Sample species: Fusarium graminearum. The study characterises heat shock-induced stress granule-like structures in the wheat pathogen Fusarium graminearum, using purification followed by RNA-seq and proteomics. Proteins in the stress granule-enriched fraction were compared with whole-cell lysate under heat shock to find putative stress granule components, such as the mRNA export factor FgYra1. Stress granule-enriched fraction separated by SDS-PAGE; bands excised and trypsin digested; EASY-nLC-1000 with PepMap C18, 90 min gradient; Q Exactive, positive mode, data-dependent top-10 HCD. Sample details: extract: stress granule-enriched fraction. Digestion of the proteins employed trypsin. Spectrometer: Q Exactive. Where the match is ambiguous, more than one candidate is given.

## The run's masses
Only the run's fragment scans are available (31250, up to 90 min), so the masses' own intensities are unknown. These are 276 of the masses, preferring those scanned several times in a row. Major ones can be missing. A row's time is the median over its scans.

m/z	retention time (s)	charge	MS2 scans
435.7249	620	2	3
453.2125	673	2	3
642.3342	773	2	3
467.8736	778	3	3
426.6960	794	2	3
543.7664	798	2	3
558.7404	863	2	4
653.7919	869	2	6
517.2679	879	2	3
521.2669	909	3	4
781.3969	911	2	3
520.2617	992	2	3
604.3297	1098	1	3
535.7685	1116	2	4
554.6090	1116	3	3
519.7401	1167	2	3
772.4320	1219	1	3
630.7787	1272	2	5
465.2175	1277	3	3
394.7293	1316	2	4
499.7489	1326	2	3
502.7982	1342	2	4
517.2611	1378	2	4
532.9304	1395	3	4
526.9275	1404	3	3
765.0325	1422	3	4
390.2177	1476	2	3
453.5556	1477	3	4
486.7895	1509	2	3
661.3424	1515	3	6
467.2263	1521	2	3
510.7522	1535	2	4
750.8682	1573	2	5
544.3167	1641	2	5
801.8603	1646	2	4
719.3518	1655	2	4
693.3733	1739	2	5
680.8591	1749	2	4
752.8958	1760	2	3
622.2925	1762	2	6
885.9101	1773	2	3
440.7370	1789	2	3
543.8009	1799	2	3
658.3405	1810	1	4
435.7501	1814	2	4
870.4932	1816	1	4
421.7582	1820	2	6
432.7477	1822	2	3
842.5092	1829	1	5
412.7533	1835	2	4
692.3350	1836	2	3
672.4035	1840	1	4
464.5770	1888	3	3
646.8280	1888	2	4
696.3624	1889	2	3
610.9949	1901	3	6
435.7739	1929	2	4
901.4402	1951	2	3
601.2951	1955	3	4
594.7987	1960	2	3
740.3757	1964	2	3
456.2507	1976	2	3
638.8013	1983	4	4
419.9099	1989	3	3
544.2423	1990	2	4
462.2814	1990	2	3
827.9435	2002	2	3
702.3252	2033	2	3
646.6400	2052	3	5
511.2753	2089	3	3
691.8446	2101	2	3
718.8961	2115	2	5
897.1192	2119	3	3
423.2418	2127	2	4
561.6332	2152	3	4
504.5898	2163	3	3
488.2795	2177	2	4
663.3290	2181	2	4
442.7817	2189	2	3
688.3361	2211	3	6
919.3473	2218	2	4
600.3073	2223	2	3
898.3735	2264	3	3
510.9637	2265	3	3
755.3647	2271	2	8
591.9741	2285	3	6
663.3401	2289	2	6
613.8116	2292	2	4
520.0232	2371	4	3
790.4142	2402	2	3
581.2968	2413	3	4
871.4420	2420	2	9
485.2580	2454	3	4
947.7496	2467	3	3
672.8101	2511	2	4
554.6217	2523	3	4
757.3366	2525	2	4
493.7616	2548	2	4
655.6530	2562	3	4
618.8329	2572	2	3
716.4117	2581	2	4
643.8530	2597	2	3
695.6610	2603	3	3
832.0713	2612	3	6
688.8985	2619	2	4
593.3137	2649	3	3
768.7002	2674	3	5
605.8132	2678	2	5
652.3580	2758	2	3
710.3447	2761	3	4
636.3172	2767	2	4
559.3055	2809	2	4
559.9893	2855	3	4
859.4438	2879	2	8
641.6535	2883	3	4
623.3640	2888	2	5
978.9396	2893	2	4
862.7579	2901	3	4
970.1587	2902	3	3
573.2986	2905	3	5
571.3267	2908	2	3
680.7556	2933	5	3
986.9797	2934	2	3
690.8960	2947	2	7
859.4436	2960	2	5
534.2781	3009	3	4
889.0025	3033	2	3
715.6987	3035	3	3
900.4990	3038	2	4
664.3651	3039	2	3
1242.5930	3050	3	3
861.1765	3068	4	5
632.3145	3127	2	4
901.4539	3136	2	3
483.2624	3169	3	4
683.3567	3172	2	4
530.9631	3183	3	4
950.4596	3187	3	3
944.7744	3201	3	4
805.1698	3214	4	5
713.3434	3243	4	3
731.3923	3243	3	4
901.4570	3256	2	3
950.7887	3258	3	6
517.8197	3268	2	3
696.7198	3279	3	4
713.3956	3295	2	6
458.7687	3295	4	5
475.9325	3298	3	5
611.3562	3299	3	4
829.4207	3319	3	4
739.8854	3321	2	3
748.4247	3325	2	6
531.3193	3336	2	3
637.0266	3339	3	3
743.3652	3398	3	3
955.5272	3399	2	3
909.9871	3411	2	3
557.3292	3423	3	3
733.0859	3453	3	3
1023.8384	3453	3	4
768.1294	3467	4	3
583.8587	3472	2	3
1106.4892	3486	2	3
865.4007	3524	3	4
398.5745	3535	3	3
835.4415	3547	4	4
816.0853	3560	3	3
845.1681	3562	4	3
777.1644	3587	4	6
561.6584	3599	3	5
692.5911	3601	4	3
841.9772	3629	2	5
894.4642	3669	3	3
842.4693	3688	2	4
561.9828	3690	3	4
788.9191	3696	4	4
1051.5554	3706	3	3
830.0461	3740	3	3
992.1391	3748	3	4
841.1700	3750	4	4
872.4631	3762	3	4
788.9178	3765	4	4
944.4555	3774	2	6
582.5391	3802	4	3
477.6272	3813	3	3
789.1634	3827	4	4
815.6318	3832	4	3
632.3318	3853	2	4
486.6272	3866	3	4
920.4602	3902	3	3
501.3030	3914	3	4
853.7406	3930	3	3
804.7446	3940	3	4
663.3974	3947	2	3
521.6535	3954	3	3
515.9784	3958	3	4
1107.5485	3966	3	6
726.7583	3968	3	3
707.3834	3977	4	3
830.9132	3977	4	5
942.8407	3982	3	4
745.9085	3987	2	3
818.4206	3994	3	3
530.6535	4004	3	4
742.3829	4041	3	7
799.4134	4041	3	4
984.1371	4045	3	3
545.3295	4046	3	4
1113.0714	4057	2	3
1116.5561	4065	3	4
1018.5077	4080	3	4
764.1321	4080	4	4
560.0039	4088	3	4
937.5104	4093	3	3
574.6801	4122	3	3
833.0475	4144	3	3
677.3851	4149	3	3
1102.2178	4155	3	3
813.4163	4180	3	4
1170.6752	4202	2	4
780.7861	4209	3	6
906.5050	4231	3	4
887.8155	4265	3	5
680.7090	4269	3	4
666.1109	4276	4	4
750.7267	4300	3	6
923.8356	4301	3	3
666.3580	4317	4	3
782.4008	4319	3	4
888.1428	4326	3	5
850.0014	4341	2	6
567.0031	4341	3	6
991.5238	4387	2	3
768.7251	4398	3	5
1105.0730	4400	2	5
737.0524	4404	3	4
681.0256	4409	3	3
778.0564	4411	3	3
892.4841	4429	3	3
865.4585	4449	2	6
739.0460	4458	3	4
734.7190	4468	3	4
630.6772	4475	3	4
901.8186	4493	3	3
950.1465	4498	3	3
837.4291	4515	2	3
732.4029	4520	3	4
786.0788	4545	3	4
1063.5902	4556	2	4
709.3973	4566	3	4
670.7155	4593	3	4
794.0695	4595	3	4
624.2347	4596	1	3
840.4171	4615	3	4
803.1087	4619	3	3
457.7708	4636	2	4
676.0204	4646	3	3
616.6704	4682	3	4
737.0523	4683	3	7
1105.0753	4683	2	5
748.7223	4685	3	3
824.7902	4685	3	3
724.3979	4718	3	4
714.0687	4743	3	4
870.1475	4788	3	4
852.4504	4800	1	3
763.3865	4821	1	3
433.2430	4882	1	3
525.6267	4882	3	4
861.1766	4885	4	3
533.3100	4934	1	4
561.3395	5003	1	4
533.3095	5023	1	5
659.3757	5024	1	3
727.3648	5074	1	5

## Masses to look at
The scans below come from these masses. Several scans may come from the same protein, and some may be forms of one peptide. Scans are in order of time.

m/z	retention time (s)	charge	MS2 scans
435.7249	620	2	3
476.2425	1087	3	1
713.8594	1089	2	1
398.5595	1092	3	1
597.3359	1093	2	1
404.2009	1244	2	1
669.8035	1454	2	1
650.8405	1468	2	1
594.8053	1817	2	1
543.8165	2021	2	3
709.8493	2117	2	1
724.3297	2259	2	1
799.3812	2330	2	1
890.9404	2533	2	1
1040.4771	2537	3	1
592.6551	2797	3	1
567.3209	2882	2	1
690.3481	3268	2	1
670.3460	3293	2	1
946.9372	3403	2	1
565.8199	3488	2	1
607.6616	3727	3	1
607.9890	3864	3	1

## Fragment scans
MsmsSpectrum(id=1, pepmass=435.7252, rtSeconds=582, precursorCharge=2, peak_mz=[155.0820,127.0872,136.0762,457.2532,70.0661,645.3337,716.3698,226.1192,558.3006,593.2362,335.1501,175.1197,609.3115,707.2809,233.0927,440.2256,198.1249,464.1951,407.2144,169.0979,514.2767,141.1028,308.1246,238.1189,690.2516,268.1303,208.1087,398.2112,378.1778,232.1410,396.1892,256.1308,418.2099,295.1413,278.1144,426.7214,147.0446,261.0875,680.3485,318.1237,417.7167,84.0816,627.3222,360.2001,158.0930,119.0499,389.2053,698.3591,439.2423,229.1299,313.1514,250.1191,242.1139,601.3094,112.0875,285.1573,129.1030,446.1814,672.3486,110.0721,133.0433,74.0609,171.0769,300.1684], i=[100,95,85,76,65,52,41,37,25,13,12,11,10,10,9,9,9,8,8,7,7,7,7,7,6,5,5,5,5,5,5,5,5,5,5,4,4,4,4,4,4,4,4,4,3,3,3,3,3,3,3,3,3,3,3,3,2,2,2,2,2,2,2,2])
Hits:
#1 GPASTPQGR - secure
Protein: Nucleolar protein 56 (MDCFG202_LOCUS259920, A0A9N8RDU1, Gibberella zeae)
Peaks accounted for:
175.1197 y1
232.1410 y2
360.2001 y3
457.2532 y4
229.1299 y4^2
558.3006 y5
645.3337 y6
716.3698 y7
407.2144 y8^2
155.0820 b2
226.1192 b3
313.1514 b4
158.0930 y1-NH3
439.2423 y4-H2O
440.2256 y4-NH3
627.3222 y6-H2O
698.3591 y7-H2O
398.2112 y8-H2O^2
208.1087 b3-H2O
295.1413 b4-H2O
396.1892 b5-H2O
127.0872 a2
198.1249 a3
285.1573 a4
426.7214 precursor-H2O^2
141.1028 internal PA-CO
169.0979 internal PA
238.1189 internal PAS-H2O
256.1308 internal PAS
70.0661 P immonium
74.0609 T immonium
112.0875 R-NH3 immonium

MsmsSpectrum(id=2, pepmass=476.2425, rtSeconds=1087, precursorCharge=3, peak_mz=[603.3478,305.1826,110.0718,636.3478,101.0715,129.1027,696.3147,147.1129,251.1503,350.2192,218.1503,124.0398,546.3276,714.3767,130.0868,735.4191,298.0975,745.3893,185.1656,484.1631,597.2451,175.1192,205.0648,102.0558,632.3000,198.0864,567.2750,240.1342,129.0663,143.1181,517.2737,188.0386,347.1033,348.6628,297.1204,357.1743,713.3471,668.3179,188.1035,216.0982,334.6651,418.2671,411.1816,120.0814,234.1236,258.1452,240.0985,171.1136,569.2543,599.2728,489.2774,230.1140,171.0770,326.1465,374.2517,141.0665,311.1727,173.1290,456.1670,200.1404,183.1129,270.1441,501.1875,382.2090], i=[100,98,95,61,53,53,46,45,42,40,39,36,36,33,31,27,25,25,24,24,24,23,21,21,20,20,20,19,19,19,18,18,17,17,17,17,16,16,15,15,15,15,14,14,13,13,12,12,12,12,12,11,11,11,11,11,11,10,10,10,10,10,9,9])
Hits:
#1 VLHC[Carbamidomethyl]GEQGAGLSAK - secure
Protein: 3-hydroxyisobutyrate dehydrogenase (FUG_LOCUS337097, A0A2H3HR42, Gibberella zeae)
Peaks accounted for:
147.1129 y1
218.1503 y2
305.1826 y3
418.2671 y4
546.3276 y6
603.3478 y7
350.2192 b3
567.2750 b5
696.3147 b6
348.6628 b6^2
129.1027 y1-H2O
130.0868 y1-NH3
200.1404 y2-H2O
714.3767 y8-NH3
599.2728 y12-NH3^2
632.3000 b13-NH3^2
185.1656 a2
668.3179 a6
129.0663 internal GA
143.1181 internal GL-CO
171.1136 internal GL
240.1342 internal GLS-H2O
251.1503 internal LH
258.1452 internal GLS
298.0975 internal HC[Carbamidomethyl]
347.1033 internal C[Carbamidomethyl]GE
411.1816 internal LHC[Carbamidomethyl]
484.1631 internal HC[Carbamidomethyl]GE
101.0715 Q immonium
102.0558 E immonium
110.0718 H immonium

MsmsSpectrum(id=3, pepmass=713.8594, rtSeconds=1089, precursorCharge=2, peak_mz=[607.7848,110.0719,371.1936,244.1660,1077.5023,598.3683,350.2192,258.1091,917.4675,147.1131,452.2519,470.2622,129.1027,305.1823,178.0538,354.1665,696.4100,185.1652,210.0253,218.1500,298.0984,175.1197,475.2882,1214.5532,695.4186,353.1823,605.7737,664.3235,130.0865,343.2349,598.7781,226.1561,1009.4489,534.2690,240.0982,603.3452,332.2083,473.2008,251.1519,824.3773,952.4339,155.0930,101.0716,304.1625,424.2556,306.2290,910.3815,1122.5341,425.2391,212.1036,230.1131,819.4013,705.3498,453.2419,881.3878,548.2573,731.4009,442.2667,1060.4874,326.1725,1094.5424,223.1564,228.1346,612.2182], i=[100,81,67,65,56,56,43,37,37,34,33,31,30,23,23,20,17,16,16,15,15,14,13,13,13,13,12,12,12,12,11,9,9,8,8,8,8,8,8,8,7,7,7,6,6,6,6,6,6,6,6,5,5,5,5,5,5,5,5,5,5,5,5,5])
The same neutral mass as scan 2, at another charge and at about the same time. Shared peaks include scan 2's b3, y1, y2, y3 and y7.
Hits:
#1 VLHC[Carbamidomethyl]GEQGAGLSAK - secure
Protein: 3-hydroxyisobutyrate dehydrogenase (FUG_LOCUS337097, A0A2H3HR42, Gibberella zeae)
Peaks accounted for:
147.1131 y1
218.1500 y2
305.1823 y3
475.2882 y5
603.3452 y7
731.4009 y8
917.4675 y10
1077.5023 y11
1214.5532 y12
607.7848 y12^2
664.3235 y13^2
350.2192 b3
824.3773 b7
881.3878 b8
952.4339 b9
1009.4489 b10
1122.5341 b11
129.1027 y1-H2O
130.0865 y1-NH3
1060.4874 y11-NH3
598.7781 y12-H2O^2
332.2083 b3-H2O
185.1652 a2
1094.5424 a11
705.3498 precursor-NH3^2
223.1564 internal LH-CO
230.1131 internal EQ-CO
240.0982 internal EQ-H2O
251.1519 internal LH
258.1091 internal EQ
298.0984 internal HC[Carbamidomethyl]
101.0716 Q immonium
110.0719 H immonium

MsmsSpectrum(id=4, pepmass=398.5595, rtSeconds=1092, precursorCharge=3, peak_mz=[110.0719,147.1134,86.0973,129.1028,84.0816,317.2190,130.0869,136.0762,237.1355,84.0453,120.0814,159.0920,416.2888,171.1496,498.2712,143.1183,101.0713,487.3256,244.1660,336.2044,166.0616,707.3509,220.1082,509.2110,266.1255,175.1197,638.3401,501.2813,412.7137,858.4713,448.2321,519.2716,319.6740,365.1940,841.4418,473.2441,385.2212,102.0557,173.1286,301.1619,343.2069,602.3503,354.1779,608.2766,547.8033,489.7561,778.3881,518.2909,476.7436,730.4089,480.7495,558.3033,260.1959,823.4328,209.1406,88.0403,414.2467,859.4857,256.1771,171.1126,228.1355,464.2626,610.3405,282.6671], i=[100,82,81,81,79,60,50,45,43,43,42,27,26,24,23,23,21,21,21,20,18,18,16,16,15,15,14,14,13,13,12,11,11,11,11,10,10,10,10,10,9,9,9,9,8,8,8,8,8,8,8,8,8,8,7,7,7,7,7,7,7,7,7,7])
Hits:
#1 VVHQQDAVGLK - secure
Protein: Nucleolar protein 56 (MDCFG202_LOCUS259920, A0A9N8RDU1, Gibberella zeae)
Peaks accounted for:
147.1134 y1
260.1959 y2
317.2190 y3
416.2888 y4
487.3256 y5
244.1660 y5^2
602.3503 y6
730.4089 y7
858.4713 y8
498.2712 y9^2
547.8033 y10^2
336.2044 b3
464.2626 b4
707.3509 b6
354.1779 b6^2
778.3881 b7
129.1028 y1-H2O
130.0869 y1-NH3
841.4418 y8-NH3
489.7561 y9-NH3^2
171.1496 a2
143.1183 internal AV-CO
171.1126 internal AV
209.1406 internal VH-CO
228.1355 internal AVG
237.1355 internal VH
266.1255 internal HQ
365.1940 internal VHQ
509.2110 internal HQQD
84.0453 Q-NH3 immonium
84.0816 K-NH3 immonium
86.0973 L/I immonium
88.0403 D immonium
101.0713 Q immonium
110.0719 H immonium

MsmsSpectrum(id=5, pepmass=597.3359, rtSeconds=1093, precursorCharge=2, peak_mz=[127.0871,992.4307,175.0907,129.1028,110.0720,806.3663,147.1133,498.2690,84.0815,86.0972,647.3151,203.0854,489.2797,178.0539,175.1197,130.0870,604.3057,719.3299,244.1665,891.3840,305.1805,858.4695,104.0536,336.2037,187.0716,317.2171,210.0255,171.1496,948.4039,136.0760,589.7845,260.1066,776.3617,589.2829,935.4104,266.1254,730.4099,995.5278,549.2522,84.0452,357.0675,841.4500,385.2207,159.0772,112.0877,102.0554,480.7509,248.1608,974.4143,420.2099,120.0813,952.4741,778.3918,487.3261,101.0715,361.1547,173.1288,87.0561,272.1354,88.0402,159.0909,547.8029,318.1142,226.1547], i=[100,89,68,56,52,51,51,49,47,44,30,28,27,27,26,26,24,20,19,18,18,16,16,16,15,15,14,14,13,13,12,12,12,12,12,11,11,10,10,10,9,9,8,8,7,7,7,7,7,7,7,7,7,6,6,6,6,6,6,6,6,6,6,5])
Same neutral mass as scan 4, at another charge and at about the same time. Recurring here: scan 4's y1, y3, y5, y5^2, y7, y8, y9^2 and y10^2.
Hits:
#1 VVHQQDAVGLK - secure
Protein: Nucleolar protein 56 (MDCFG202_LOCUS259920, A0A9N8RDU1, Gibberella zeae)
Peaks accounted for:
147.1133 y1
317.2171 y3
487.3261 y5
244.1665 y5^2
730.4099 y7
858.4695 y8
995.5278 y9
498.2690 y9^2
547.8029 y10^2
336.2037 b3
778.3918 b7
129.1028 y1-H2O
130.0870 y1-NH3
841.4500 y8-NH3
171.1496 a2
84.0452 Q-NH3 immonium
84.0815 K-NH3 immonium
86.0972 L/I immonium
88.0402 D immonium
101.0715 Q immonium
110.0720 H immonium

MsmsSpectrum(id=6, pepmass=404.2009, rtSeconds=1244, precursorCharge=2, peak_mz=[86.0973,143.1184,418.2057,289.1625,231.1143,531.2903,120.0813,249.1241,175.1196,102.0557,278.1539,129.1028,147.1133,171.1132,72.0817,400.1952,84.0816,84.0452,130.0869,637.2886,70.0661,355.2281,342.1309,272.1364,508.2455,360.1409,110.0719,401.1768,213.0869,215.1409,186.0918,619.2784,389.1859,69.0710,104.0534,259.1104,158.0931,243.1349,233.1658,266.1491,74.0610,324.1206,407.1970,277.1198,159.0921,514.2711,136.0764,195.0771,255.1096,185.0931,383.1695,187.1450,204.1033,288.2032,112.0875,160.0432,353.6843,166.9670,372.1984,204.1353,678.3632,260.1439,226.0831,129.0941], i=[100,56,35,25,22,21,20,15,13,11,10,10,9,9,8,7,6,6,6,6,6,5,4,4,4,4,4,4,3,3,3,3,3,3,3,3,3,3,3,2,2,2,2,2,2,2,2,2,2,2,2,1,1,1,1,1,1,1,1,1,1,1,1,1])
Hits:
#1 GLETEMK - probable
Protein: 3-hydroxyisobutyrate dehydrogenase (FUG_LOCUS337097, A0A2H3HR42, Gibberella zeae)
Peaks accounted for:
147.1133 y1
278.1539 y2
407.1970 y3
508.2455 y4
637.2886 y5
171.1132 b2
129.1028 y1-H2O
130.0869 y1-NH3
260.1439 y2-H2O
389.1859 y3-H2O
619.2784 y5-H2O
143.1184 a2
215.1409 internal LE-CO
243.1349 internal LE
342.1309 internal ETE-H2O
360.1409 internal ETE
74.0610 T immonium
84.0452 E-H2O immonium
84.0816 K-NH3 immonium
86.0973 L/I immonium
102.0557 E immonium
104.0534 M immonium

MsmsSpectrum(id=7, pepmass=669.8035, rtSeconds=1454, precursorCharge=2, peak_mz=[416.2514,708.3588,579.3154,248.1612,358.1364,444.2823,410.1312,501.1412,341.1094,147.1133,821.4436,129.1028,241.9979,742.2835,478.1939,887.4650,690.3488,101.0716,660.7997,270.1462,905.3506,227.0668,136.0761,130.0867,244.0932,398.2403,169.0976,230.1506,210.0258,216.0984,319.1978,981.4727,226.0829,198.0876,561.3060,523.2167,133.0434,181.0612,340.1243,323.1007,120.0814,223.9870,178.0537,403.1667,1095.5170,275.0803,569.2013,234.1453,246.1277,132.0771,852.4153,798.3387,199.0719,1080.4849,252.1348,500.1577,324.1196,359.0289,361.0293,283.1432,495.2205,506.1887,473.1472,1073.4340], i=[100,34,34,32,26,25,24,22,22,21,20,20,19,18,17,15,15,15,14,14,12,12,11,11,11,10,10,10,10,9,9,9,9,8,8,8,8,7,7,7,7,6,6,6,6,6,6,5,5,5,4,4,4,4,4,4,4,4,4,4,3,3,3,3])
Hits:
#1 QDNC[Carbamidomethyl]IEYPATK - secure
Protein: a variant or close relative of Nucleolar protein 56 (MDCFG202_LOCUS259920, A0A9N8RDU1, Gibberella zeae)
Peaks accounted for:
147.1133 y1
248.1612 y2
319.1978 y3
416.2514 y4
579.3154 y5
708.3588 y6
821.4436 y7
981.4727 y8
1095.5170 y9
244.0932 b2
358.1364 b3
129.1028 y1-H2O
130.0867 y1-NH3
230.1506 y2-H2O
398.2403 y4-H2O
561.3060 y5-H2O
690.3488 y6-H2O
226.0829 b2-H2O
227.0668 b2-NH3
340.1243 b3-H2O
341.1094 b3-NH3
500.1577 b4-H2O
501.1412 b4-NH3
742.2835 b6-H2O
905.3506 b7-H2O
1073.4340 b9-H2O
101.0716 a1
216.0984 a2
660.7997 precursor-H2O^2
169.0976 internal PA
252.1348 internal PAT-H2O
270.1462 internal PAT
275.0803 internal NC[Carbamidomethyl]
403.1667 internal C[Carbamidomethyl]IE
133.0434 C(cam) immonium
136.0761 Y immonium

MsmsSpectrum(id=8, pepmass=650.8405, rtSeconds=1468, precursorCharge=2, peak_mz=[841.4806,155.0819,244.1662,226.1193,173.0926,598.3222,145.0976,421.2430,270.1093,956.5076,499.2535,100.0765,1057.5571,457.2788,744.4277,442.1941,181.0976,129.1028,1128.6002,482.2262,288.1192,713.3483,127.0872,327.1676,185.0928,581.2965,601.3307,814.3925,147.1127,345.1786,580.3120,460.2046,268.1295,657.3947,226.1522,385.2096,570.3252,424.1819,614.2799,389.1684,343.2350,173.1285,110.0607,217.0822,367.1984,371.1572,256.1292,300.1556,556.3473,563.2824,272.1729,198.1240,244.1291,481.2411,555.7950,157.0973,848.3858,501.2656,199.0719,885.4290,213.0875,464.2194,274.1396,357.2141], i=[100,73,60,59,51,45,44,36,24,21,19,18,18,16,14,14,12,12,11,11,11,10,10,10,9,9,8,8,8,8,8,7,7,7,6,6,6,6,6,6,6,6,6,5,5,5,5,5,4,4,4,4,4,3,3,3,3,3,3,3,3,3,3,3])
Hits: not identified

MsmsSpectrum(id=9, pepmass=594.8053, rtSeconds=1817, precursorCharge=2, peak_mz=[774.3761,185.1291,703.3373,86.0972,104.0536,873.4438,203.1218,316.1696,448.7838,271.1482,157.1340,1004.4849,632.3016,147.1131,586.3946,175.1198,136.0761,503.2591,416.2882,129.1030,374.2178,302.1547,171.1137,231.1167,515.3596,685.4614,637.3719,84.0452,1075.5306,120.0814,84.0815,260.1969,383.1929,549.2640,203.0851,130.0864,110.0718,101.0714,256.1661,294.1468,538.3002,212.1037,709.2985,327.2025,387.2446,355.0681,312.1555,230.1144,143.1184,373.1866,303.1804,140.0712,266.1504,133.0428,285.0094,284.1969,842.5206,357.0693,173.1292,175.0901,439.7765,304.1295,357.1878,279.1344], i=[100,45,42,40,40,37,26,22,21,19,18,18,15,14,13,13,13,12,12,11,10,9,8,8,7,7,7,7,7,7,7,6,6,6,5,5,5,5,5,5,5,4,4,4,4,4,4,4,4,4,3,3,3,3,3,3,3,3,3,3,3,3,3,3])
Hits:
#1 LAMVAAEEAGAR - secure
Protein: 3-hydroxyisobutyrate dehydrogenase (FUG_LOCUS337097, A0A2H3HR42, Gibberella zeae)
Peaks accounted for:
175.1198 y1
303.1804 y3
374.2178 y4
503.2591 y5
632.3016 y6
703.3373 y7
774.3761 y8
873.4438 y9
1004.4849 y10
1075.5306 y11
185.1291 b2
316.1696 b3
357.1878 y4-NH3
157.1340 a2
143.1184 internal VA-CO
171.1137 internal VA
175.0901 internal AM-CO
203.0851 internal AM
203.1218 internal MV-CO
231.1167 internal MV
302.1547 internal AMV
84.0452 E-H2O immonium
86.0972 L/I immonium
104.0536 M immonium

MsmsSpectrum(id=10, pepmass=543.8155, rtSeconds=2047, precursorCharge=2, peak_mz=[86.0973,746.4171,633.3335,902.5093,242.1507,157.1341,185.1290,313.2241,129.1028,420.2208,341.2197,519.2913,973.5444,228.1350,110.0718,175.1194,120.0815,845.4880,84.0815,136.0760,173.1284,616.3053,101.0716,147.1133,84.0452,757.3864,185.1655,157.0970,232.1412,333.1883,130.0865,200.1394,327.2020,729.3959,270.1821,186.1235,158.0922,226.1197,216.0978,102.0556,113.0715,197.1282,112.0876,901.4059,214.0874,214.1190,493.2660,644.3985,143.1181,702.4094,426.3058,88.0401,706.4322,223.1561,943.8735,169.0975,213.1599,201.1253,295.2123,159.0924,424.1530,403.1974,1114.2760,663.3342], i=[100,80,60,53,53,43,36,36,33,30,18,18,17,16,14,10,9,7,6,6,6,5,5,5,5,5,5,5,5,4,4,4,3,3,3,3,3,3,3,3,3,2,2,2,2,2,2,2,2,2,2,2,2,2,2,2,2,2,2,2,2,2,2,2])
Hits:
#1 LAGVINVSTGR - secure
Protein: 3-hydroxyisobutyrate dehydrogenase (FUG_LOCUS337097, A0A2H3HR42, Gibberella zeae)
Peaks accounted for:
175.1194 y1
232.1412 y2
333.1883 y3
420.2208 y4
519.2913 y5
633.3335 y6
746.4171 y7
845.4880 y8
902.5093 y9
973.5444 y10
185.1290 b2
242.1507 b3
341.2197 b4
158.0922 y1-NH3
403.1974 y4-NH3
616.3053 y6-NH3
729.3959 y7-NH3
157.1341 a2
313.2241 a4
129.1028 internal GV-CO
157.0970 internal GV
185.1655 internal VI-CO
186.1235 internal NV-CO
200.1394 internal IN-CO
213.1599 internal VI
214.1190 internal NV
228.1350 internal IN
270.1821 internal GVI
327.2020 internal VIN
86.0973 L/I immonium
112.0876 R-NH3 immonium

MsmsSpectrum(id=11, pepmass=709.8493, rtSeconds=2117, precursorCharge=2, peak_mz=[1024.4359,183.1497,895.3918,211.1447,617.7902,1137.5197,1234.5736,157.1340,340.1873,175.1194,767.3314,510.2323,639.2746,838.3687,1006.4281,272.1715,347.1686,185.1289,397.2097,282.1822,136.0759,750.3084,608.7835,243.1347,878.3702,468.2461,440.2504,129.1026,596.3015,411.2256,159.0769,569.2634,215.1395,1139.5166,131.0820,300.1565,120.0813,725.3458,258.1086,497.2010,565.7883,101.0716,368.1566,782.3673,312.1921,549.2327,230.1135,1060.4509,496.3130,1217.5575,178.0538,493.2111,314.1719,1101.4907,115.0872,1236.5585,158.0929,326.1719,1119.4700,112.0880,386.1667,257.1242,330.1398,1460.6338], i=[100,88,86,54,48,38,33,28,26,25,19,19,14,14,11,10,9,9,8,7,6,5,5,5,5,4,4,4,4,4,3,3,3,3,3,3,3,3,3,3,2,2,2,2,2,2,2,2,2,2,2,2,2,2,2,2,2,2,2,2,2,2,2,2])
Hits:
#1 ALPLEGAQEYGDR - secure
Protein: Nucleolar protein 56 (MDCFG202_LOCUS259920, A0A9N8RDU1, Gibberella zeae)
Peaks accounted for:
175.1194 y1
347.1686 y3
510.2323 y4
639.2746 y5
767.3314 y6
838.3687 y7
895.3918 y8
1024.4359 y9
1137.5197 y10
569.2634 y10^2
1234.5736 y11
617.7902 y11^2
185.1289 b2
282.1822 b3
158.0929 y1-NH3
330.1398 y3-NH3
750.3084 y6-NH3
878.3702 y8-NH3
1006.4281 y9-H2O
1217.5575 y11-NH3
608.7835 y11-H2O^2
157.1340 a2
183.1497 internal LP-CO
211.1447 internal LP
215.1395 internal LE-CO
230.1135 internal QE-CO
243.1347 internal LE
257.1242 internal GAQ
258.1086 internal QE
300.1565 internal LEG
340.1873 internal PLE
386.1667 internal EGAQ
397.2097 internal PLEG
468.2461 internal PLEGA
596.3015 internal PLEGAQ
101.0716 Q immonium
112.0880 R-NH3 immonium
136.0759 Y immonium

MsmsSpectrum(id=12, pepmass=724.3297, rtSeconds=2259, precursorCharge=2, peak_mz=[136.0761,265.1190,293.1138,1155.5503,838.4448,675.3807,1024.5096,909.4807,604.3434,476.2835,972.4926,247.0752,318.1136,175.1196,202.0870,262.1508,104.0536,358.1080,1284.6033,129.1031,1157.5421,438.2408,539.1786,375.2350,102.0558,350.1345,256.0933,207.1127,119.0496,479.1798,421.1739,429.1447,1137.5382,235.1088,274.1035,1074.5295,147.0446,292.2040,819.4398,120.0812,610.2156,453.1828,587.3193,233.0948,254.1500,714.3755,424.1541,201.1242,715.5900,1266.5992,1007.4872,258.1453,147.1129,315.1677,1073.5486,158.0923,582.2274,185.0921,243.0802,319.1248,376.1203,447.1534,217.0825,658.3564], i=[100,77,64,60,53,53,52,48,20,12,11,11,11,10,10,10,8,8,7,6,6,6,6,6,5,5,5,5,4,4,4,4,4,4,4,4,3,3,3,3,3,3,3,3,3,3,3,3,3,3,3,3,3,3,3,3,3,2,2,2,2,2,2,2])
Hits:
#1 YEMDAYAQTLSR - secure
Protein: Nucleolar protein 56 (MDCFG202_LOCUS259920, A0A9N8RDU1, Gibberella zeae)
Peaks accounted for:
175.1196 y1
262.1508 y2
375.2350 y3
476.2835 y4
604.3434 y5
675.3807 y6
838.4448 y7
909.4807 y8
1024.5096 y9
1155.5503 y10
1284.6033 y11
293.1138 b2
424.1541 b3
539.1786 b4
610.2156 b5
158.0923 y1-NH3
587.3193 y5-NH3
658.3564 y6-NH3
1007.4872 y9-NH3
1137.5382 y10-H2O
265.1190 a2
582.2274 a5
201.1242 internal LS
207.1127 internal AY-CO
235.1088 internal AY
247.0752 internal MD
318.1136 internal MDA
350.1345 internal DAY
358.1080 internal EMD-H2O
376.1203 internal EMD
421.1739 internal DAYA
447.1534 internal EMDA
102.0558 E immonium
104.0536 M immonium
136.0761 Y immonium

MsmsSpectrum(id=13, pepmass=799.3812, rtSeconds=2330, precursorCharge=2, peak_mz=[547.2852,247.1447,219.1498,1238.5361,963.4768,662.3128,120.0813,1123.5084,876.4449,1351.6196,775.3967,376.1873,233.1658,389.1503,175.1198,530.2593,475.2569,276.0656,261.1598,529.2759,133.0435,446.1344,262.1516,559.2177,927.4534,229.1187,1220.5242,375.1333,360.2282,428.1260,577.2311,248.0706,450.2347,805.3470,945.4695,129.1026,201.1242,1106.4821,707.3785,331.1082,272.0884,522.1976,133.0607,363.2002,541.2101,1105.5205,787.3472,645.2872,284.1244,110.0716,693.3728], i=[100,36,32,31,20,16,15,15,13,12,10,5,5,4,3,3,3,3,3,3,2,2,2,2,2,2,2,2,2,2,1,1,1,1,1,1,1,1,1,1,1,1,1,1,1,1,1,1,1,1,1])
Hits:
#1 VFIDC[Carbamidomethyl]STIDPSTSR - secure
Protein: 3-hydroxyisobutyrate dehydrogenase (FUG_LOCUS337097, A0A2H3HR42, Gibberella zeae)
Peaks accounted for:
175.1198 y1
262.1516 y2
363.2002 y3
450.2347 y4
547.2852 y5
662.3128 y6
775.3967 y7
876.4449 y8
963.4768 y9
1123.5084 y10
1238.5361 y11
1351.6196 y12
247.1447 b2
360.2282 b3
475.2569 b4
529.2759 y5-H2O
530.2593 y5-NH3
645.2872 y6-NH3
945.4695 y9-H2O
1106.4821 y10-NH3
1220.5242 y11-H2O
219.1498 a2
201.1242 internal ID-CO
229.1187 internal ID
233.1658 internal FI-CO
248.0706 internal C[Carbamidomethyl]S
261.1598 internal FI
276.0656 internal DC[Carbamidomethyl]
376.1873 internal FID
389.1503 internal IDC[Carbamidomethyl]
120.0813 F immonium
133.0435 C(cam) immonium

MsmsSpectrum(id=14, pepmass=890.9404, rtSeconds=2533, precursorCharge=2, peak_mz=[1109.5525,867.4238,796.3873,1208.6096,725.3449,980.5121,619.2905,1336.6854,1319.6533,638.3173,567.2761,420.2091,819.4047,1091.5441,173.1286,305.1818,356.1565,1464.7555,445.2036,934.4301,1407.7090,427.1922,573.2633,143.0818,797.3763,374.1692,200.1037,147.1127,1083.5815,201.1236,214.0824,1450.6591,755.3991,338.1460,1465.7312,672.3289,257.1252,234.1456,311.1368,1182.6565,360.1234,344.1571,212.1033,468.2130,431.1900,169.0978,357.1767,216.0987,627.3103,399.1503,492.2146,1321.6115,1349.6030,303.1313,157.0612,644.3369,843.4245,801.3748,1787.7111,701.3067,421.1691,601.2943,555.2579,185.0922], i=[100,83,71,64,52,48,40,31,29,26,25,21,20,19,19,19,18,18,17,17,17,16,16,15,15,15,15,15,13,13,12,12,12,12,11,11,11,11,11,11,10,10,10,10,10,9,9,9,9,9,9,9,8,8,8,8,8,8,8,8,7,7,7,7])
Hits:
#1 AASSGAQVELAASAFDASK - secure
Protein: 3-hydroxyisobutyrate dehydrogenase (FUG_LOCUS337097, A0A2H3HR42, Gibberella zeae)
Peaks accounted for:
147.1127 y1
234.1456 y2
305.1818 y3
420.2091 y4
567.2761 y5
638.3173 y6
725.3449 y7
796.3873 y8
867.4238 y9
980.5121 y10
1109.5525 y11
1208.6096 y12
1336.6854 y13
1407.7090 y14
1464.7555 y15
143.0818 b2
374.1692 b5
445.2036 b6
573.2633 b7
672.3289 b8
801.3748 b9
1091.5441 y11-H2O
1319.6533 y13-NH3
212.1033 b3-H2O
356.1565 b5-H2O
427.1922 b6-H2O
555.2579 b7-H2O
644.3369 a8
200.1037 internal AQ
216.0987 internal SGA
257.1252 internal GAQ
303.1313 internal ASSG
344.1571 internal SGAQ
357.1767 internal QVE
421.1691 internal SAFD

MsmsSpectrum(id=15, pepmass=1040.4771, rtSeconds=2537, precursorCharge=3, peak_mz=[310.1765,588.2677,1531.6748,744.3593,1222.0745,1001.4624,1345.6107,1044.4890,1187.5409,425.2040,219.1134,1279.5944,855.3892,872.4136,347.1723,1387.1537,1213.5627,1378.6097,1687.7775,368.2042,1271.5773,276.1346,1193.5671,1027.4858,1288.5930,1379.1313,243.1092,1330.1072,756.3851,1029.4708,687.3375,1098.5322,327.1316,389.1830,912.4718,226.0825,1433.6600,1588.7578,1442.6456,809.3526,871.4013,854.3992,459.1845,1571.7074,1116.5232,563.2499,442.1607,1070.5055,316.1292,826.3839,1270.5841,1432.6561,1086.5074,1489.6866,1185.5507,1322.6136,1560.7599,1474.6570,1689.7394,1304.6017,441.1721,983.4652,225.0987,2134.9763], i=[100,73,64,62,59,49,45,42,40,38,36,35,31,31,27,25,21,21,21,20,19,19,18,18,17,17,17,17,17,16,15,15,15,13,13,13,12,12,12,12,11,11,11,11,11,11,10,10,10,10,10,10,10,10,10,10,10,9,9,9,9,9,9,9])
Hits:
#1 AFQNTDGPGRPYQGVGEGTWEQGVYDYK - secure
Protein: Nucleolar protein 56 (MDCFG202_LOCUS259920, A0A9N8RDU1, Gibberella zeae)
Peaks accounted for:
310.1765 y2
425.2040 y3
588.2677 y4
687.3375 y5
744.3593 y6
872.4136 y7
1001.4624 y8
1187.5409 y9
1288.5930 y10
1345.6107 y11
1474.6570 y12
1531.6748 y13
1687.7775 y15
1116.5232 y19^2
1193.5671 y21^2
1222.0745 y22^2
1279.5944 y23^2
1330.1072 y24^2
219.1134 b2
347.1723 b3
1044.4890 b10
1304.6017 b12
1432.6561 b13
1489.6866 b14
1588.7578 b15
854.3992 y7-H2O
855.3892 y7-NH3
1270.5841 y10-H2O
1029.4708 y18-H2O^2
1213.5627 y22-NH3^2
1378.6097 y25-NH3^2
1442.6456 y26-NH3^2
1560.7599 a15
243.1092 internal QN
276.1346 internal FQ
316.1292 internal WE
327.1316 internal DGPG
368.2042 internal GPGR
389.1830 internal PYQ
442.1607 internal YDY
459.1845 internal QNTD
1433.6600 b13+i

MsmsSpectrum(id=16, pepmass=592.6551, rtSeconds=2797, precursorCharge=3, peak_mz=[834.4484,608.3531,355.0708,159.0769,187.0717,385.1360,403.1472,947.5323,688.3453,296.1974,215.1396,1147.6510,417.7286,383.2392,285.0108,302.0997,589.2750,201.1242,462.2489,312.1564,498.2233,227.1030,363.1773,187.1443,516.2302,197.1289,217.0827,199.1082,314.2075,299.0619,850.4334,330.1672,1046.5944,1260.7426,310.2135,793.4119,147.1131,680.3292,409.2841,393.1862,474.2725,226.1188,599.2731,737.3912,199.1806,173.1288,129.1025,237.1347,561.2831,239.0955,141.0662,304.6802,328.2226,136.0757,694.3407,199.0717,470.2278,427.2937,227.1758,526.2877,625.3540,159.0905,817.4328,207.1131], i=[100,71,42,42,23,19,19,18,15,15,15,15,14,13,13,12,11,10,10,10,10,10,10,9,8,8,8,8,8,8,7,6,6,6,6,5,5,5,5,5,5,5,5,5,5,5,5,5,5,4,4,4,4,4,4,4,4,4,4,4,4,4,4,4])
Hits:
#1 DADTIITVLPEPQHVK - secure
Protein: 3-hydroxyisobutyrate dehydrogenase (FUG_LOCUS337097, A0A2H3HR42, Gibberella zeae)
Peaks accounted for:
147.1131 y1
383.2392 y3
608.3531 y5
304.6802 y5^2
737.3912 y6
834.4484 y7
417.7286 y7^2
947.5323 y8
474.2725 y8^2
1046.5944 y9
1147.6510 y10
1260.7426 y11
187.0717 b2
302.0997 b3
403.1472 b4
516.2302 b5
129.1025 y1-H2O
385.1360 b4-H2O
498.2233 b5-H2O
159.0769 a2
173.1288 internal TV-CO
187.1443 internal TI-CO
197.1289 internal TI-H2O
199.0717 internal DT-H2O
199.1082 internal PE-CO
199.1806 internal II-CO
201.1242 internal TV
215.1396 internal TI
217.0827 internal DT
226.1188 internal PQ
227.1030 internal PE
227.1758 internal II
237.1347 internal HV
296.1974 internal ITV-H2O
310.2135 internal VLP
312.1564 internal DTI-H2O
314.2075 internal ITV
328.2226 internal TII
330.1672 internal DTI
363.1773 internal PQH
427.2937 internal IITV
462.2489 internal PQHV
589.2750 internal PEPQH
688.3453 internal PEPQHV

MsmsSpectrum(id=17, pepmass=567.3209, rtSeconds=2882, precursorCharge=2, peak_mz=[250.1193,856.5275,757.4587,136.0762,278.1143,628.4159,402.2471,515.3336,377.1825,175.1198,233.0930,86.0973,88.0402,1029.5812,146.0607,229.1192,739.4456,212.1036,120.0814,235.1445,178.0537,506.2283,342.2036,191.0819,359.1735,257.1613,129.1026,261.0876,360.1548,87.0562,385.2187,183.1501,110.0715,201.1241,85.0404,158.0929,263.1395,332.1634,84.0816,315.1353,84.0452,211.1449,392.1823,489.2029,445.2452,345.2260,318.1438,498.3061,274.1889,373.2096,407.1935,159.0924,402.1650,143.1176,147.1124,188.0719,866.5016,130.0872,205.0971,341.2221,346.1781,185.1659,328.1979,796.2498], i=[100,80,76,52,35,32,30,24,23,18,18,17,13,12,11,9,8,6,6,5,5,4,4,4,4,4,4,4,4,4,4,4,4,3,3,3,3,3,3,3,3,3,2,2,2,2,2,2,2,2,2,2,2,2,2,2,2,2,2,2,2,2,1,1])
Hits:
#1 NYVELLGAVR - secure
Protein: Nucleolar protein 56 (MDCFG202_LOCUS259920, A0A9N8RDU1, Gibberella zeae)
Peaks accounted for:
175.1198 y1
274.1889 y2
345.2260 y3
402.2471 y4
515.3336 y5
628.4159 y6
757.4587 y7
856.5275 y8
278.1143 b2
377.1825 b3
506.2283 b4
158.0929 y1-NH3
257.1613 y2-NH3
328.1979 y3-NH3
385.2187 y4-NH3
498.3061 y5-NH3
739.4456 y7-H2O
261.0876 b2-NH3
359.1735 b3-H2O
360.1548 b3-NH3
489.2029 b4-NH3
87.0562 a1
250.1193 a2
201.1241 internal VE-CO
229.1192 internal VE
235.1445 internal YV-CO
263.1395 internal YV
341.2221 internal LGAV
342.2036 internal VEL
392.1823 internal YVE
84.0452 E-H2O immonium
86.0973 L/I immonium
136.0762 Y immonium

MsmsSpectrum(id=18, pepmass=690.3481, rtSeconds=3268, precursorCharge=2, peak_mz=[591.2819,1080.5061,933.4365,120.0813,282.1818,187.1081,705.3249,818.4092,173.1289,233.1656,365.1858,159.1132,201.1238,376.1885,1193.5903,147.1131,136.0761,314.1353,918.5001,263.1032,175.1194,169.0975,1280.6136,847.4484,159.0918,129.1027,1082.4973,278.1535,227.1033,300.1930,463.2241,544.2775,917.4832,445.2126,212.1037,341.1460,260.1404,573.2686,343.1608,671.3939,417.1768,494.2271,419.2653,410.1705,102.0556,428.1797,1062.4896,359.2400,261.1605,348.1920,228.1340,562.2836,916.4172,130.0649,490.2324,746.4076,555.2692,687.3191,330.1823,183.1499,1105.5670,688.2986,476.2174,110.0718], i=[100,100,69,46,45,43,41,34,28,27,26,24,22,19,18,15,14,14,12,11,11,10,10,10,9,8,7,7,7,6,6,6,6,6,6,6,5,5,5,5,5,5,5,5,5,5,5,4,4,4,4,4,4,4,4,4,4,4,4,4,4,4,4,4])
Hits:
#1 VSIFDINPESMK - secure
Protein: 3-hydroxyisobutyrate dehydrogenase (FUG_LOCUS337097, A0A2H3HR42, Gibberella zeae)
Peaks accounted for:
147.1131 y1
278.1535 y2
365.1858 y3
494.2271 y4
591.2819 y5
705.3249 y6
818.4092 y7
933.4365 y8
1080.5061 y9
1193.5903 y10
1280.6136 y11
187.1081 b2
300.1930 b3
562.2836 b5
129.1027 y1-H2O
476.2174 y4-H2O
573.2686 y5-H2O
687.3191 y6-H2O
688.2986 y6-NH3
916.4172 y8-NH3
1062.4896 y9-H2O
169.0975 b2-H2O
282.1818 b3-H2O
544.2775 b5-H2O
159.1132 a2
173.1289 internal SI-CO
201.1238 internal SI
212.1037 internal NP
227.1033 internal PE
228.1340 internal IN
233.1656 internal IF-CO
261.1605 internal IF
263.1032 internal FD
314.1353 internal PES
330.1823 internal SIF-H2O
341.1460 internal NPE
343.1608 internal DIN
348.1920 internal SIF
376.1885 internal IFD
428.1797 internal NPES
490.2324 internal FDIN
102.0556 E immonium
120.0813 F immonium

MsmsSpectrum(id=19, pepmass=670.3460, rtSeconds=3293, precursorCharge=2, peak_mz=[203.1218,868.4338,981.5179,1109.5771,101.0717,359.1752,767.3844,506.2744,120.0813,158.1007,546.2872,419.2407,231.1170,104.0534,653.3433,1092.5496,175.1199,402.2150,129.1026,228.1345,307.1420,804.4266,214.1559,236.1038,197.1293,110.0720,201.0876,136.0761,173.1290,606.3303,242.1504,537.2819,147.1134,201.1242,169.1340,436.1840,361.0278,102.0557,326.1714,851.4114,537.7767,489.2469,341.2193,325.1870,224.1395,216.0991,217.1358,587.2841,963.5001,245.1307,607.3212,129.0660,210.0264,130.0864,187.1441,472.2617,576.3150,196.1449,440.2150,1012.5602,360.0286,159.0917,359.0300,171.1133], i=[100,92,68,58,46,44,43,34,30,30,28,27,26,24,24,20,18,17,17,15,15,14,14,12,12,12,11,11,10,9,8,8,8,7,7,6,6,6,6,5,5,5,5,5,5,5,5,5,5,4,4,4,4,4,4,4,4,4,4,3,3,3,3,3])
Hits:
#1 MVQLTNFSPFR - secure
Protein: Nucleolar protein 56 (MDCFG202_LOCUS259920, A0A9N8RDU1, Gibberella zeae)
Peaks accounted for:
175.1199 y1
419.2407 y3
506.2744 y4
653.3433 y5
767.3844 y6
868.4338 y7
981.5179 y8
1109.5771 y9
231.1170 b2
359.1752 b3
472.2617 b4
402.2150 y3-NH3
489.2469 y4-NH3
851.4114 y7-NH3
963.5001 y8-H2O
1092.5496 y9-NH3
546.2872 y9-H2O^2
203.1218 a2
214.1559 internal QL-CO
216.0991 internal TN
217.1358 internal PF-CO
228.1345 internal VQ
242.1504 internal QL
245.1307 internal PF
341.2193 internal VQL
101.0717 Q immonium
104.0534 M immonium
120.0813 F immonium

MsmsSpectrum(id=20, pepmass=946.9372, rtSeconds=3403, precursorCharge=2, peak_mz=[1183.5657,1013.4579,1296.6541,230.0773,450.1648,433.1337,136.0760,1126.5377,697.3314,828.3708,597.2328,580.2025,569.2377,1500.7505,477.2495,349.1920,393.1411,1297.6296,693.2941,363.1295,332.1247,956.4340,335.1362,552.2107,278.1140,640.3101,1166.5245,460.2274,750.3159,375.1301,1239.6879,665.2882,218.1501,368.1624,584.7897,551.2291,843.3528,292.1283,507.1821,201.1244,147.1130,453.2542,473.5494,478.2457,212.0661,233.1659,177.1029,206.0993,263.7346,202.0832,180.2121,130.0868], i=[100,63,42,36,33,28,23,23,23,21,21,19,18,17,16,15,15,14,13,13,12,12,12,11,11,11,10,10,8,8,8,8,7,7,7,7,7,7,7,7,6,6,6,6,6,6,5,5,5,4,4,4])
Hits:
#1 DNYGFIGLGQMGYQMAK - secure
Protein: 3-hydroxyisobutyrate dehydrogenase (FUG_LOCUS337097, A0A2H3HR42, Gibberella zeae)
Peaks accounted for:
147.1130 y1
218.1501 y2
349.1920 y3
477.2495 y4
640.3101 y5
697.3314 y6
828.3708 y7
956.4340 y8
1013.4579 y9
1126.5377 y10
1183.5657 y11
1296.6541 y12
1500.7505 y14
230.0773 b2
393.1411 b3
450.1648 b4
597.2328 b5
130.0868 y1-NH3
201.1244 y2-NH3
460.2274 y4-NH3
1166.5245 y11-NH3
212.0661 b2-H2O
375.1301 b3-H2O
433.1337 b4-NH3
580.2025 b5-NH3
693.2941 b6-NH3
750.3159 b7-NH3
202.0832 a2
569.2377 a5
278.1140 internal NY
292.1283 internal YQ
335.1362 internal NYG
368.1624 internal YGF
136.0760 Y immonium

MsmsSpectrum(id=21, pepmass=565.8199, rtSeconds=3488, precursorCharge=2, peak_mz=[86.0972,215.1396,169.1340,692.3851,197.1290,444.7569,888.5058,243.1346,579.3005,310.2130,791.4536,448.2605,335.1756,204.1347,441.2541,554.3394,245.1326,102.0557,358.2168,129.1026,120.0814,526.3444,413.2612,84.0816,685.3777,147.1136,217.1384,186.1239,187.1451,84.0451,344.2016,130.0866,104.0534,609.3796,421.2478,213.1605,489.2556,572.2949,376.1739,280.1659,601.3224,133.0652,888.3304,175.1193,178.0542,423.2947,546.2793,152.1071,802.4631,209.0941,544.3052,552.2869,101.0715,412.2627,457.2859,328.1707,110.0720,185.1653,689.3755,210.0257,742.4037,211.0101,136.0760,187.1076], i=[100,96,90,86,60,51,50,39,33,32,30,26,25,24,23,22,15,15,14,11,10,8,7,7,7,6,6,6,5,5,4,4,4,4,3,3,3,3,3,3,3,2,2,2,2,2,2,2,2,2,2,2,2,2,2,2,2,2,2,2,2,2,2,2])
Hits:
#1 LEPVLMLMGK - secure
Protein: 3-hydroxyisobutyrate dehydrogenase (FUG_LOCUS337097, A0A2H3HR42, Gibberella zeae)
Peaks accounted for:
147.1136 y1
204.1347 y2
335.1756 y3
448.2605 y4
579.3005 y5
692.3851 y6
791.4536 y7
888.5058 y8
444.7569 y8^2
243.1346 b2
129.1026 y1-H2O
130.0866 y1-NH3
186.1239 y2-H2O
187.1076 y2-NH3
421.2478 b4-H2O
215.1396 a2
169.1340 internal PV-CO
185.1653 internal VL-CO
197.1290 internal PV
213.1605 internal VL
217.1384 internal LM-CO
245.1326 internal LM
310.2130 internal PVL
344.2016 internal VLM
358.2168 internal LML
376.1739 internal MLM
441.2541 internal PVLM
457.2859 internal VLML
489.2556 internal LMLM
554.3394 internal PVLML
685.3777 internal PVLMLM
84.0451 E-H2O immonium
84.0816 K-NH3 immonium
86.0972 L/I immonium
102.0557 E immonium
104.0534 M immonium

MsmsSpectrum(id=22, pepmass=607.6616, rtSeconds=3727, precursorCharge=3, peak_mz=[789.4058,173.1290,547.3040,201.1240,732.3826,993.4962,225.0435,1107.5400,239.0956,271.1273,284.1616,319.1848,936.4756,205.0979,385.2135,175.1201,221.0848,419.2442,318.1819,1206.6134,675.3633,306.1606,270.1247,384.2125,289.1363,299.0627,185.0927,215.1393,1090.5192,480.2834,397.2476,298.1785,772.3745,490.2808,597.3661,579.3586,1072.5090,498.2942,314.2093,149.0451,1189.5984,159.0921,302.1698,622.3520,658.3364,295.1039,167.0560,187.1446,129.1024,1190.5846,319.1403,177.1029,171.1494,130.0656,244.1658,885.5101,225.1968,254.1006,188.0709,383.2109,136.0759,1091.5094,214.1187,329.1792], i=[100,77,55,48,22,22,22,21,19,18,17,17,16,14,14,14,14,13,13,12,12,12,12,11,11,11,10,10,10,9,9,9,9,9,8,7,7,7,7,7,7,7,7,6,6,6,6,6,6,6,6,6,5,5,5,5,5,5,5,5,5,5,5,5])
Hits:
#1 SLITTVVNGFGGQGALMR - secure
Protein: Nucleolar protein 56 (MDCFG202_LOCUS259920, A0A9N8RDU1, Gibberella zeae)
Peaks accounted for:
175.1201 y1
306.1606 y2
419.2442 y3
490.2808 y4
547.3040 y5
675.3633 y6
732.3826 y7
789.4058 y8
936.4756 y9
993.4962 y10
1107.5400 y11
1206.6134 y12
201.1240 b2
314.2093 b3
885.5101 b9
289.1363 y2-NH3
658.3364 y6-NH3
772.3745 y8-NH3
1090.5192 y11-NH3
397.2476 b4-H2O
498.2942 b5-H2O
597.3661 b6-H2O
173.1290 a2
177.1029 internal GF-CO
187.1446 internal IT-CO
205.0979 internal GF
214.1187 internal VN
215.1393 internal IT
284.1616 internal TTV-H2O
302.1698 internal TTV
319.1403 internal NGF

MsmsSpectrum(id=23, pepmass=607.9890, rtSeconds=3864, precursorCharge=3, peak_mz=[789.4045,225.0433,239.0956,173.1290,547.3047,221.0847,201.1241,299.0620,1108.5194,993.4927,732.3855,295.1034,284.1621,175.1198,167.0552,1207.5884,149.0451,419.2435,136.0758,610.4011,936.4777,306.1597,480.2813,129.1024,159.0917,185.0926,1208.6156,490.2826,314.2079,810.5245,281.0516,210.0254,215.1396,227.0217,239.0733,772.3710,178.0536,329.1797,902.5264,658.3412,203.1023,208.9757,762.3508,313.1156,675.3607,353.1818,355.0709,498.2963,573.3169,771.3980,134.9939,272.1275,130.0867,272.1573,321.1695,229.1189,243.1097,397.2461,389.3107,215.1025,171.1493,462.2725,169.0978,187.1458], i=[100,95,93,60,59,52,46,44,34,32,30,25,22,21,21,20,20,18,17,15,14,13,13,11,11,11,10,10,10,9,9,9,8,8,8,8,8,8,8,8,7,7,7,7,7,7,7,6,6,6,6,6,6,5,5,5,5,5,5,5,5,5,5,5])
Compared with scan 22, the neutral mass is about 0.98 Da heavier. Recurring here: that scan's y3, y4, y5, y6, y7, y8, y9 and y10. Shifted by that mass: that scan's y11 to 1108.5194, y12 to 1207.5884.
Hits:
#1 SLITTVVN[Deamidated]GFGGQGALMR - probable
Protein: Nucleolar protein 56 (MDCFG202_LOCUS259920, A0A9N8RDU1, Gibberella zeae)
Peaks accounted for:
175.1198 y1
306.1597 y2
419.2435 y3
490.2826 y4
547.3047 y5
675.3607 y6
732.3855 y7
789.4045 y8
936.4777 y9
993.4927 y10
1108.5194 y11
1207.5884 y12
201.1241 b2
314.2079 b3
658.3412 y6-NH3
772.3710 y8-NH3
397.2461 b4-H2O
498.2963 b5-H2O
173.1290 a2
185.0926 internal TT-H2O
187.1458 internal IT-CO
203.1023 internal TT
215.1025 internal VN[Deamidated]
215.1396 internal IT
243.1097 internal GGQ

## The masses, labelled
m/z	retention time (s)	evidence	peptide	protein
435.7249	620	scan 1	GPASTPQGR	Nucleolar protein 56 (A0A9N8RDU1)
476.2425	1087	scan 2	VLHC[Carbamidomethyl]GEQGAGLSAK	3-hydroxyisobutyrate dehydrogenase (A0A2H3HR42)
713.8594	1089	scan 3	VLHC[Carbamidomethyl]GEQGAGLSAK	3-hydroxyisobutyrate dehydrogenase (A0A2H3HR42)
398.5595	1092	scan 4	VVHQQDAVGLK	Nucleolar protein 56 (A0A9N8RDU1)
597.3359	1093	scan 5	VVHQQDAVGLK	Nucleolar protein 56 (A0A9N8RDU1)
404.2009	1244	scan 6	GLETEMK	3-hydroxyisobutyrate dehydrogenase (A0A2H3HR42)
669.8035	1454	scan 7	QDNC[Carbamidomethyl]IEYPATK	a variant or close relative of Nucleolar protein 56 (A0A9N8RDU1)
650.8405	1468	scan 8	not assigned	-
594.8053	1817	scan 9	LAMVAAEEAGAR	3-hydroxyisobutyrate dehydrogenase (A0A2H3HR42)
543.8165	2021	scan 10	LAGVINVSTGR	3-hydroxyisobutyrate dehydrogenase (A0A2H3HR42)
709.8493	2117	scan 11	ALPLEGAQEYGDR	Nucleolar protein 56 (A0A9N8RDU1)
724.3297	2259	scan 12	YEMDAYAQTLSR	Nucleolar protein 56 (A0A9N8RDU1)
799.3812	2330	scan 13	VFIDC[Carbamidomethyl]STIDPSTSR	3-hydroxyisobutyrate dehydrogenase (A0A2H3HR42)
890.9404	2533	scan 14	AASSGAQVELAASAFDASK	3-hydroxyisobutyrate dehydrogenase (A0A2H3HR42)
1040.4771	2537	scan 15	AFQNTDGPGRPYQGVGEGTWEQGVYDYK	Nucleolar protein 56 (A0A9N8RDU1)
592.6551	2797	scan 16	DADTIITVLPEPQHVK	3-hydroxyisobutyrate dehydrogenase (A0A2H3HR42)
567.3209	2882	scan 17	NYVELLGAVR	Nucleolar protein 56 (A0A9N8RDU1)
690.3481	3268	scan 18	VSIFDINPESMK	3-hydroxyisobutyrate dehydrogenase (A0A2H3HR42)
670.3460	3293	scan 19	MVQLTNFSPFR	Nucleolar protein 56 (A0A9N8RDU1)
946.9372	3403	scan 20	DNYGFIGLGQMGYQMAK	3-hydroxyisobutyrate dehydrogenase (A0A2H3HR42)
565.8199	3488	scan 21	LEPVLMLMGK	3-hydroxyisobutyrate dehydrogenase (A0A2H3HR42)
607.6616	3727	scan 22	SLITTVVNGFGGQGALMR	Nucleolar protein 56 (A0A9N8RDU1)
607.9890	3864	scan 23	SLITTVVN[Deamidated]GFGGQGALMR	Nucleolar protein 56 (A0A9N8RDU1)

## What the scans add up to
- Scans 1, 4, 5, 7, 11, 12, 15, 17, 19, 22 and 23: 9 peptides of Nucleolar protein 56 (MDCFG202_LOCUS259920, A0A9N8RDU1, Gibberella zeae) or of its close relatives.
- Scans 2, 3, 6, 9, 10, 13, 14, 16, 18, 20 and 21: 10 peptides of 3-hydroxyisobutyrate dehydrogenase (FUG_LOCUS337097, A0A2H3HR42, Gibberella zeae). These scans cover residues 24-40, 52-105, 122-135, 180-189, 191-204, 235-245 and 283-294 of its 333 residues.